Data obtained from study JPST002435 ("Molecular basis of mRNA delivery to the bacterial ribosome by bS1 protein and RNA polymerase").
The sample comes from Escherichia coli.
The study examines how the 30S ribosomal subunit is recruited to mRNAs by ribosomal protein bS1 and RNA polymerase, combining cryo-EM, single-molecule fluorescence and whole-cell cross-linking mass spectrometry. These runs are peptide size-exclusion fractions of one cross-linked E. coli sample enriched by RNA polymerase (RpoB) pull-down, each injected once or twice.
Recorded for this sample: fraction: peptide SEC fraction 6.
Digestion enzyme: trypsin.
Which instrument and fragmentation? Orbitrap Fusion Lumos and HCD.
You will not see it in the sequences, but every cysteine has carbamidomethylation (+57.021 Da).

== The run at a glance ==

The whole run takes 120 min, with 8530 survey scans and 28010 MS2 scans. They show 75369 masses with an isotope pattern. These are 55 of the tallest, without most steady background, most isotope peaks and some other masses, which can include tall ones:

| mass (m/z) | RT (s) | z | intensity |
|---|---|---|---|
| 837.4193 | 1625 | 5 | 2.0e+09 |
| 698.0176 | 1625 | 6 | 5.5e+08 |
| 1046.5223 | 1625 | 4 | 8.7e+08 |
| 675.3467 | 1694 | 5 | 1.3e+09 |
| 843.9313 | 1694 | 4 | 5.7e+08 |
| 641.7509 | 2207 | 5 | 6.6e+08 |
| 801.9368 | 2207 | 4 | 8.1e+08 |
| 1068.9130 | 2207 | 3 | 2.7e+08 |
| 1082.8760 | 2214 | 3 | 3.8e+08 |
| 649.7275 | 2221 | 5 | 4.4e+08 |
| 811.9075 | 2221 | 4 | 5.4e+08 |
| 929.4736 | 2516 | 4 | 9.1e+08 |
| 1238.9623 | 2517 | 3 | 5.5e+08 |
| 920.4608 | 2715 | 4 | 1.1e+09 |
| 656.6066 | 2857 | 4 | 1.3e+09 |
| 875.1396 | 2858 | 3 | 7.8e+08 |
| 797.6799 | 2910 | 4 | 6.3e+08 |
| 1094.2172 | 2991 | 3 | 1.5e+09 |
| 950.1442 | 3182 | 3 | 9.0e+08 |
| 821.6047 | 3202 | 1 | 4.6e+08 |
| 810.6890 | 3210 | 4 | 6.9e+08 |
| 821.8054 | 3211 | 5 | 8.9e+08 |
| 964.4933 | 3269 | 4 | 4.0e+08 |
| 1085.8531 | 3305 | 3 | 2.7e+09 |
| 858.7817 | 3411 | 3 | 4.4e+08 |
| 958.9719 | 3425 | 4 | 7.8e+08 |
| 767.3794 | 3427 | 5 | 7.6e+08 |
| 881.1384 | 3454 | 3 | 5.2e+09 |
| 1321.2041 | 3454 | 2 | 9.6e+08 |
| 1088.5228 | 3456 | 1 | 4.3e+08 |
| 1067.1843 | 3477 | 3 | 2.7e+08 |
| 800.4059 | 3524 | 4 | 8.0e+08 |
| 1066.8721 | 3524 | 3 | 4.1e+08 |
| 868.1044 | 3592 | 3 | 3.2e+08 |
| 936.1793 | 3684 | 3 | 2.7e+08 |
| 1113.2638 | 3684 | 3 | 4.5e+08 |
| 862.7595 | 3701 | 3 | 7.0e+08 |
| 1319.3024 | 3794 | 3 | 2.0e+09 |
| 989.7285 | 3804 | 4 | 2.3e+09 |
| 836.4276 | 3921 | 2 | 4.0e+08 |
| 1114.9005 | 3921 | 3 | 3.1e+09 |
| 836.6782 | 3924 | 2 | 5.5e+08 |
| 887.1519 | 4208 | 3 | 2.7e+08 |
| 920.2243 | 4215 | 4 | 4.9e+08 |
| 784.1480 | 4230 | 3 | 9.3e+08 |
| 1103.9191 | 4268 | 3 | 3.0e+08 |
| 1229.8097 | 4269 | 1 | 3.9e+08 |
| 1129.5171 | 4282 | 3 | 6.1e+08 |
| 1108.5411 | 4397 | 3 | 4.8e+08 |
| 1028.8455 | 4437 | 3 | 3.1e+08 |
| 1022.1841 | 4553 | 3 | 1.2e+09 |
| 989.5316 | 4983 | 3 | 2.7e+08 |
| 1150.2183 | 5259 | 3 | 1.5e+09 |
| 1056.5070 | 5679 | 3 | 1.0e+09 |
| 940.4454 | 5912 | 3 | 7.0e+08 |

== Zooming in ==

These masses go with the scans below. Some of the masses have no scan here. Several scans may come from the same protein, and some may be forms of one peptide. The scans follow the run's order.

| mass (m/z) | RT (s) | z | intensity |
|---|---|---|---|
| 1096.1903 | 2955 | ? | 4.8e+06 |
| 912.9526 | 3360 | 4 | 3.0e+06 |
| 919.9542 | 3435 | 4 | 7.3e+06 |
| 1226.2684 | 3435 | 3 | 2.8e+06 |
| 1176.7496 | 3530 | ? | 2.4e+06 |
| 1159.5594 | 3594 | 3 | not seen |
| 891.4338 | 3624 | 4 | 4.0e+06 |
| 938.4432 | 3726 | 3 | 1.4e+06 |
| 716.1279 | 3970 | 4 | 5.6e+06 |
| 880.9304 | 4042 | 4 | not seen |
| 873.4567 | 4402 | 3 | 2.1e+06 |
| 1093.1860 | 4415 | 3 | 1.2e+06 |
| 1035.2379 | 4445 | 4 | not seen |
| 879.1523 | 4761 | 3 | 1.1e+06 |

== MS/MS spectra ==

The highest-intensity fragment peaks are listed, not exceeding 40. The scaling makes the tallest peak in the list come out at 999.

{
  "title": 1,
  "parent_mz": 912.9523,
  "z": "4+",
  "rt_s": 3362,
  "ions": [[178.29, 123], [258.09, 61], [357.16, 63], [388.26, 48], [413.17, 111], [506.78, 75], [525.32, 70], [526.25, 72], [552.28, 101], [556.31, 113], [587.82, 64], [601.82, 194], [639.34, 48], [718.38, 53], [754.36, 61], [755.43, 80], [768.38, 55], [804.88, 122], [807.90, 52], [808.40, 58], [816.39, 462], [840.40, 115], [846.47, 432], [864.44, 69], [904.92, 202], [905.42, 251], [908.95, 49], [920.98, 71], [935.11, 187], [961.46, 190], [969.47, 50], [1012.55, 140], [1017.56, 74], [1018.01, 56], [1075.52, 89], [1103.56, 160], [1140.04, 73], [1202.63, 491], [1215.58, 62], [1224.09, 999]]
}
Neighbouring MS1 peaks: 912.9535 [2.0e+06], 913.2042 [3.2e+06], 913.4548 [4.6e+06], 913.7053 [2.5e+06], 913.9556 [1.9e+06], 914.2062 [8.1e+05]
Best match: KLAEVTGFPCVPAEDLIEATSDCGAYVMVHGALK (confidence 0.90)
Ion assignments: 388.26 y4, 525.32 y5, 755.43 y7, 1017.56 y9, 754.36 y14++, 804.88 y15++, 840.40 y16++, 904.92 y17++, 961.46 y18++, 1018.01 y19++, 1075.52 y20++, 1140.04 y21++, 1224.09 y23++, 816.39 y23+++, 935.11 y26+++, 846.47 b8, 1103.56 b10, 552.28 b10++, 1202.63 b11, 601.82 b11++, 807.90 b15++, 864.44 b16++, 920.98 b17++, 1215.58 y23-NH3++, 258.09 int. PC, 357.16 int. PCV, 413.17 int. PAED, 526.25 int. PAEDL, 639.34 int. PAEDLI, 808.40 b15++ isotope, 905.42 y17++ isotope

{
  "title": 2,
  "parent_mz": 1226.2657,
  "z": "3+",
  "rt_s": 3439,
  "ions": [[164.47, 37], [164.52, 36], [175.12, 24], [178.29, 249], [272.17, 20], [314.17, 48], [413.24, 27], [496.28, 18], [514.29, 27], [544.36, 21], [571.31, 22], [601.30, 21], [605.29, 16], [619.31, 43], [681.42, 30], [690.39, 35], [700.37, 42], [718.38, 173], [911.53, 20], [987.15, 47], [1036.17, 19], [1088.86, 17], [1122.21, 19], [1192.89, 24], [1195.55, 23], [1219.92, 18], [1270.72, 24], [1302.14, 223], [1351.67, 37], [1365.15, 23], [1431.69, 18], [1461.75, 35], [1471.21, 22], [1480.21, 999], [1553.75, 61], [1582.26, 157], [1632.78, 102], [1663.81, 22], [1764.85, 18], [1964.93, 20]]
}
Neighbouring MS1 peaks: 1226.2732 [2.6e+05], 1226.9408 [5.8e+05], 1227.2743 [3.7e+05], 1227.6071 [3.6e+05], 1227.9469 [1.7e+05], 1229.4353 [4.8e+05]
Best match: LAEVTGFPCVPAEDLIEATSDCGAYVMVHGALKR (confidence 0.90)
Ion assignments: 175.12 y1, 544.36 y5, 681.42 y6, 911.53 y8, 1461.75 y13, 1663.81 y15, 1764.85 y16, 1964.93 y18, 1302.14 y24++, 1351.67 y25++, 1431.69 y26++, 1480.21 y27++, 1553.75 y28++, 1582.26 y29++, 1632.78 y30++, 314.17 b3, 413.24 b4, 514.29 b5, 571.31 b6, 718.38 b7, 1471.21 y27-H2O++, 496.28 b5-H2O, 700.37 b7-H2O, 690.39 a7

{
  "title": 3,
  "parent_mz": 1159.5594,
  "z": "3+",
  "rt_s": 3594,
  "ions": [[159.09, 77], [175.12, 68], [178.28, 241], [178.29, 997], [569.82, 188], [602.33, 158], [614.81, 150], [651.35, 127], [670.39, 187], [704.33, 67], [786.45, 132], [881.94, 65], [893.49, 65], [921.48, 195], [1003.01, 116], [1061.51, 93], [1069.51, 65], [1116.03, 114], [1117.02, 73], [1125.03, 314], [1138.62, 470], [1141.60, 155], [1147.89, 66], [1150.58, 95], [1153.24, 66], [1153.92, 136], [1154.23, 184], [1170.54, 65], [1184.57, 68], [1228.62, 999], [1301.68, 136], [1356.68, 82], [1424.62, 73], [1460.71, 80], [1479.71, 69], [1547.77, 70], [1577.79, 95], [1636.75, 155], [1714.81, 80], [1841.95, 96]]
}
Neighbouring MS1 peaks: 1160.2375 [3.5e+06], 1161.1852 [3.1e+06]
Best match: AKLVYDQVSDWLENTGDWQPESEAIAEQVR (confidence 0.60)
Ion assignments: 175.12 y1, 602.33 y5, 786.45 y7, 1228.62 y11, 614.81 y11++, 1356.68 y12, 1714.81 y15, 1547.77 b13, 881.94 b15++, 1125.03 b19++, 1116.03 b19-H2O++, 159.09 imm(W)

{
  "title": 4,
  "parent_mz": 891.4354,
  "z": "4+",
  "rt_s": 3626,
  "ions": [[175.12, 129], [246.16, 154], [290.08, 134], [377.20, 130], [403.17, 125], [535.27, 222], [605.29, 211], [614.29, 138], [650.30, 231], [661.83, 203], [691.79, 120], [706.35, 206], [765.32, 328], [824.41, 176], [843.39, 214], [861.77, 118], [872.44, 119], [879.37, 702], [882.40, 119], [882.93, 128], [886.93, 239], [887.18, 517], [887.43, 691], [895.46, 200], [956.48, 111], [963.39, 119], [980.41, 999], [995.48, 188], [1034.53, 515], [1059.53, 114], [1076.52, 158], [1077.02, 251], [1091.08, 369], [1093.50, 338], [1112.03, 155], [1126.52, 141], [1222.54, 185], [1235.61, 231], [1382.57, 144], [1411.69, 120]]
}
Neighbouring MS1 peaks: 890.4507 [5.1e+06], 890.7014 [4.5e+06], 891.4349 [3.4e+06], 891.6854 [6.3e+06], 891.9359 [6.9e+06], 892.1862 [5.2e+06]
Best match: GGHTEATIDLMTLAGFKPAGVLCELTNDDGTMAR (confidence 0.99)
Ion assignments: 175.12 y1, 246.16 y2, 377.20 y3, 535.27 y5, 650.30 y6, 765.32 y7, 879.37 y8, 980.41 y9, 1093.50 y10, 1222.54 y11, 1382.57 y12, 691.79 y12++, 1076.52 y20++, 1112.03 y21++, 882.40 b9, 995.48 b10, 1126.52 b11, 614.29 b12++, 1411.69 b14, 706.35 b14++, 872.44 b17++, 956.48 b19++, 1034.53 b21++, 1091.08 b22++, 1235.61 b24++, 861.77 b25+++, 895.46 b26+++, 963.39 y9-NH3, 605.29 b12-H2O++, 661.83 b13-H2O++, 886.93 p-H2O++++, 887.18 p-NH3++++, 290.08 int. CE, 403.17 int. LCE, 887.43 p-NH3++++ isotope, 1077.02 y20++ isotope

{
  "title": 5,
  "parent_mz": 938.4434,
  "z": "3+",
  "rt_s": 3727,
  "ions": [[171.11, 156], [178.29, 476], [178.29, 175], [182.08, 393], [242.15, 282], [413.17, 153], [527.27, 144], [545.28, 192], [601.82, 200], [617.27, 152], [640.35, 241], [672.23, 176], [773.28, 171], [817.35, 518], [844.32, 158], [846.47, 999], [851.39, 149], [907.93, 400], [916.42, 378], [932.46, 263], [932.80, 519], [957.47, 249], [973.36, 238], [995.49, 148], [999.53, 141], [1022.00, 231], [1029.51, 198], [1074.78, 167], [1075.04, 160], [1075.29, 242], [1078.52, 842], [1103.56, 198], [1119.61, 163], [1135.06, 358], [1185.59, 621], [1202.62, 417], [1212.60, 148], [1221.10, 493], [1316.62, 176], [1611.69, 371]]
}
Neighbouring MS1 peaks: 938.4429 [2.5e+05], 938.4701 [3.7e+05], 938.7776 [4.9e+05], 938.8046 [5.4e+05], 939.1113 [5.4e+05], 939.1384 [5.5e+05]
Compared with scan 1, the neutral mass is about 835.47 Da lighter. The peaks in common include that scan's b8, b10, b11 and b11++. Moved by the same mass: scan 1's y9 to 182.08 (y1 here).
Best match: KLAEVTGFPCVPAEDLIEATSDCGAY (confidence 0.90)
Ion assignments: 182.08 y1, 672.23 y6, 773.28 y7, 844.32 y8, 973.36 y9, 1611.69 y15, 846.47 b8, 1103.56 b10, 1202.62 b11, 601.82 b11++, 1316.62 b25++, 413.17 int. PAED

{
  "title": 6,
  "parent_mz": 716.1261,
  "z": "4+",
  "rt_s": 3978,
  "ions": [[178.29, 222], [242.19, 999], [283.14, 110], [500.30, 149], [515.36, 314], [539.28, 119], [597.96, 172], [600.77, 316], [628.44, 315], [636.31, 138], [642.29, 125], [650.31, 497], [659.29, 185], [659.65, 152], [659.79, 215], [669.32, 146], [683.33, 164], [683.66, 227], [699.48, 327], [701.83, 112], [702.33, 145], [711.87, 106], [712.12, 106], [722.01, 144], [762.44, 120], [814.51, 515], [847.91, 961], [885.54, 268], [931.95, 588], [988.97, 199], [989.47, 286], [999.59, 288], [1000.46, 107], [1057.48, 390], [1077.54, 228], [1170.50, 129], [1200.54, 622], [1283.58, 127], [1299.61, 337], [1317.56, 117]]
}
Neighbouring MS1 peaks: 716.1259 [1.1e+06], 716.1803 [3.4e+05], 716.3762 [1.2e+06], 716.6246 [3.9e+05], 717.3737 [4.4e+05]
Best match: DKLGFGIYNVHMGFDPANADALAALLK (confidence 0.90)
Ion assignments: 515.36 y5, 628.44 y6, 699.48 y7, 814.51 y8, 885.54 y9, 999.59 y10, 500.30 y10++, 847.91 b15++, 597.96 b16+++, 931.95 b17++, 988.97 b18++, 659.65 b18+++, 683.33 b19+++, 242.19 y2-H2O, 711.87 p-NH3++++, 283.14 int. PAN, 683.66 b19+++ isotope, 712.12 p-NH3++++ isotope, 989.47 b18++ isotope

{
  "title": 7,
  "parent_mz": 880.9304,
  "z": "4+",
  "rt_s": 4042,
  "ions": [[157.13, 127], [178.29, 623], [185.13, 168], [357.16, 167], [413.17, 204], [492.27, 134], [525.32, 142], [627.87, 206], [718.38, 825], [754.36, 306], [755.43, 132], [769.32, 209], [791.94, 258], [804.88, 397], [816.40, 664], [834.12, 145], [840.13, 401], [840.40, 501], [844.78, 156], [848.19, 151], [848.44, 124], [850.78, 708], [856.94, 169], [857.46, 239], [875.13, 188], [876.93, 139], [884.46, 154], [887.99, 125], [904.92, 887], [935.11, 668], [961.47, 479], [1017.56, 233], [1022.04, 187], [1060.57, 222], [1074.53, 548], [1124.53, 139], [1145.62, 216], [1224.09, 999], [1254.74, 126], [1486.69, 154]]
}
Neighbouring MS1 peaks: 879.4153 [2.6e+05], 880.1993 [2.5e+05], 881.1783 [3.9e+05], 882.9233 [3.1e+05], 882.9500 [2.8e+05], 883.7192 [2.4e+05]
Against scan 1, the neutral mass is about 128.09 Da lighter. Recurring here: that scan's y14++, y15++, y16++, y17++, y18++, y23++, y23+++ and y26+++. Moved by the same mass: that scan's b8 to 718.38 (b7 here), b11 to 1074.53 (b10 here).
Best match: LAEVTGFPCVPAEDLIEATSDCGAYVMVHGALK (confidence 0.90)
Ion assignments: 525.32 y5, 755.43 y7, 1017.56 y9, 1145.62 y11, 754.36 y14++, 804.88 y15++, 840.40 y16++, 904.92 y17++, 961.47 y18++, 1224.09 y23++, 816.40 y23+++, 935.11 y26+++, 185.13 b2, 718.38 b7, 1074.53 b10, 1486.69 b14, 157.13 a2, 357.16 int. PCV, 413.17 int. PAED

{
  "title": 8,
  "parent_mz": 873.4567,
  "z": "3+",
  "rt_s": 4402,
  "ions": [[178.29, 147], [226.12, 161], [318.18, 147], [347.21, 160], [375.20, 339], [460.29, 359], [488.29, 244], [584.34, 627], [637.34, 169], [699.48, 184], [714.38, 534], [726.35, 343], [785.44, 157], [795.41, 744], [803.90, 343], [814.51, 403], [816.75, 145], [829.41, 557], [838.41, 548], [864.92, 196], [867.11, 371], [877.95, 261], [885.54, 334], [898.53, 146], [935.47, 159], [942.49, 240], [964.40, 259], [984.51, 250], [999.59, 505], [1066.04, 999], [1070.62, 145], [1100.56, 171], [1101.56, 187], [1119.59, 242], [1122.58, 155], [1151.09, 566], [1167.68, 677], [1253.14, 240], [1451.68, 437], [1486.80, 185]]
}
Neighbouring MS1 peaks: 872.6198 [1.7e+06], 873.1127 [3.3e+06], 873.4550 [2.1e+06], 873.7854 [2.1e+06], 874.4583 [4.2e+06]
Against scan 6, the neutral mass is about 243.13 Da lighter. Recurring here: that scan's y7, y8, y9 and y10. Shifted by that mass, divided by the ion's charge: scan 6's b15++ to 726.35 (b13++ here).
Best match: LGFGIYNVHMGFDPANADALAALLK (confidence 0.99)
Ion assignments: 699.48 y7, 814.51 y8, 885.54 y9, 999.59 y10, 1070.62 y11, 1167.68 y12, 584.34 y12++, 1486.80 y15, 877.95 y17++, 984.51 y19++, 1066.04 y20++, 1122.58 y21++, 1151.09 y22++, 816.75 y23+++, 1253.14 y24++, 318.18 b3, 375.20 b4, 488.29 b5, 1451.68 b13, 726.35 b13++, 347.21 a4, 460.29 a5

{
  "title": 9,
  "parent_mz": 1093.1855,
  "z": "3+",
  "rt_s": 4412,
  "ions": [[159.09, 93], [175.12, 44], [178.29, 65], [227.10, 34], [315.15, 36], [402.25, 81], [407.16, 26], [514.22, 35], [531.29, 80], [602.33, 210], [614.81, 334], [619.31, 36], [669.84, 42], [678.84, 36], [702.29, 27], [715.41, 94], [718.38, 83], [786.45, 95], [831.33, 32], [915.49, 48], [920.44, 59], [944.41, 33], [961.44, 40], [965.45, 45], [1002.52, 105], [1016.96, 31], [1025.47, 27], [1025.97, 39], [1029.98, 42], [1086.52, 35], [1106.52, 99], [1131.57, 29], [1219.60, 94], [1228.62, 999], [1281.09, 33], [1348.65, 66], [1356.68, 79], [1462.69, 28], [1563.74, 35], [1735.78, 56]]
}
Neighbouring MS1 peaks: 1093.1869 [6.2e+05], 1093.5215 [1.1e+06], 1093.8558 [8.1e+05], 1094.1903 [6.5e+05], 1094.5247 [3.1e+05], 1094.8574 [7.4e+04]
Best match: LVYDQVSDWLENTGDWQPESEAIAEQVR (confidence 0.99)
Ion assignments: 175.12 y1, 402.25 y3, 531.29 y4, 602.33 y5, 715.41 y6, 786.45 y7, 915.49 y8, 1002.52 y9, 1131.57 y10, 1228.62 y11, 614.81 y11++, 1356.68 y12, 678.84 y12++, 965.45 y17++, 1029.98 y18++, 1086.52 y19++, 619.31 b5, 718.38 b6, 920.44 b8, 1106.52 b9, 1219.60 b10, 1348.65 b11, 1462.69 b12, 1563.74 b13, 1735.78 b15, 669.84 y12-H2O++, 227.10 int. PE, 315.15 int. WQ, 407.16 int. YDQ, 514.22 int. PESEA, 159.09 imm(W)

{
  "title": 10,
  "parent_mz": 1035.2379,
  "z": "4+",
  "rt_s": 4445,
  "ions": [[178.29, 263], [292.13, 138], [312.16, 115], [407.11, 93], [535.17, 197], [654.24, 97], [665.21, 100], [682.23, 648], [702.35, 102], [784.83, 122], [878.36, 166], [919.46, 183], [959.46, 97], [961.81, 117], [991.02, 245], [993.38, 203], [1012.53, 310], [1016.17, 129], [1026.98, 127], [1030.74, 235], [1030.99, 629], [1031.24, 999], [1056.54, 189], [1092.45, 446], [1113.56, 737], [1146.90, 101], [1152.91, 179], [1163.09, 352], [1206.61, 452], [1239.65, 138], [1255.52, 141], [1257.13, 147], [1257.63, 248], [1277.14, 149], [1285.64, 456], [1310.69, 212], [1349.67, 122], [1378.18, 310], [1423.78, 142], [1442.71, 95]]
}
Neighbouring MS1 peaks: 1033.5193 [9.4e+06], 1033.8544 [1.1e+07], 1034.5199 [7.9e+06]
Best match: CMDQFPVDVYQGGAGTSVNMNTNEVLANIGLELMGHQK (confidence 0.99)
Ion assignments: 1012.53 y9, 1239.65 y11, 1310.69 y12, 1423.78 y13, 991.02 y18++, 1056.54 y19++, 1113.56 y20++, 1163.09 y21++, 1206.61 y22++, 1257.13 y23++, 1285.64 y24++, 1349.67 y26++, 1378.18 y27++, 961.81 y28+++, 1016.17 y29+++, 1152.91 y33+++, 407.11 b3, 535.17 b4, 682.23 b5, 878.36 b7, 993.38 b8, 1092.45 b9, 1255.52 b10, 1277.14 y24-NH3++, 665.21 b5-NH3, 654.24 a5, 1030.74 p-H2O++++, 1030.99 p-NH3++++, 292.13 int. YQ, 312.16 int. PVD, 702.35 int. PVDVYQ, 1031.24 p-NH3++++ isotope, 1257.63 y23++ isotope

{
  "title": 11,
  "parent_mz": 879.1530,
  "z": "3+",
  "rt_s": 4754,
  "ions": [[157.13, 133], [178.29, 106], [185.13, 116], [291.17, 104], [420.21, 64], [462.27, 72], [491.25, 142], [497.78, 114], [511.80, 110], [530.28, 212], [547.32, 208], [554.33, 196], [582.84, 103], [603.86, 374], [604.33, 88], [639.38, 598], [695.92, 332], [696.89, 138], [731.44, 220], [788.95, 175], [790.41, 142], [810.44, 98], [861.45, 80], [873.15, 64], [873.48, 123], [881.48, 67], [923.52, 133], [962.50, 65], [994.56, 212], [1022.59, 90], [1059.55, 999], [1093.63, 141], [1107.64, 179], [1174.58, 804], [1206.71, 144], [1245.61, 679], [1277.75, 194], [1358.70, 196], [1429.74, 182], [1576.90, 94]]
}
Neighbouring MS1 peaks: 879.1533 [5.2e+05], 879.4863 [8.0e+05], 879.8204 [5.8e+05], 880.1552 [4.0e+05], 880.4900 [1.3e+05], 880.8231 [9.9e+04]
Best match: ALPDDKLQLIVAIADPTAWIAEGSK (confidence 0.99)
Ion assignments: 291.17 y3, 420.21 y4, 491.25 y5, 604.33 y6, 790.41 y7, 861.45 y8, 962.50 y9, 1059.55 y10, 530.28 y10++, 1174.58 y11, 1245.61 y12, 1358.70 y13, 1429.74 y14, 185.13 b2, 881.48 b8, 994.56 b9, 497.78 b9++, 1107.64 b10, 554.33 b10++, 1206.71 b11, 603.86 b11++, 1277.75 b12, 639.38 b12++, 695.92 b13++, 731.44 b14++, 1576.90 b15, 788.95 b15++, 923.52 b18++, 157.13 a2, 873.15 p-H2O+++, 873.48 p-NH3+++

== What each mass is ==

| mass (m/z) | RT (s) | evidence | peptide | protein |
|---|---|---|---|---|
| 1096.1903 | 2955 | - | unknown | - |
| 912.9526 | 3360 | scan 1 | KLAEVTGFPCVPAEDLIEATSDCGAYVMVHGALK | aspA |
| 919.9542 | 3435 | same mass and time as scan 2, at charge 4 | LAEVTGFPCVPAEDLIEATSDCGAYVMVHGALKR | aspA |
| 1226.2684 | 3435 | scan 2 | LAEVTGFPCVPAEDLIEATSDCGAYVMVHGALKR | aspA |
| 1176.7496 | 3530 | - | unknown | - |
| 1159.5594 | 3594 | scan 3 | AKLVYDQVSDWLENTGDWQPESEAIAEQVR (uncertain) | rnb, if the peptide is right |
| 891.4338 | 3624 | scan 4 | GGHTEATIDLMTLAGFKPAGVLCELTNDDGTMAR | ribB |
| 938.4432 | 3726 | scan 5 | KLAEVTGFPCVPAEDLIEATSDCGAY | aspA |
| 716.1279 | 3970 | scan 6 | DKLGFGIYNVHMGFDPANADALAALLK | rnb |
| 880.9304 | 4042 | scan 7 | LAEVTGFPCVPAEDLIEATSDCGAYVMVHGALK | aspA |
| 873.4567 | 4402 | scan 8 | LGFGIYNVHMGFDPANADALAALLK | rnb |
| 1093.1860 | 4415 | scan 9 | LVYDQVSDWLENTGDWQPESEAIAEQVR | rnb |
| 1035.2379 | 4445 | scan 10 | CMDQFPVDVYQGGAGTSVNMNTNEVLANIGLELMGHQK | aspA |
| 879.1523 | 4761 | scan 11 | ALPDDKLQLIVAIADPTAWIAEGSK | rnb |

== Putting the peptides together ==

- Scans 1, 2, 5, 7 and 10: 5 peptides of Aspartate ammonia-lyase (aspA, Q8XDS0). These scans cover residues 89-126 and 252-286 of its 478 residues.
- Scans 6, 8, 9 and 11: 4 peptides of Exoribonuclease 2 (rnb, P30850). These scans cover residues 216-240, 311-338 and 406-432 of its 644 residues. Scan 3 may belong here too.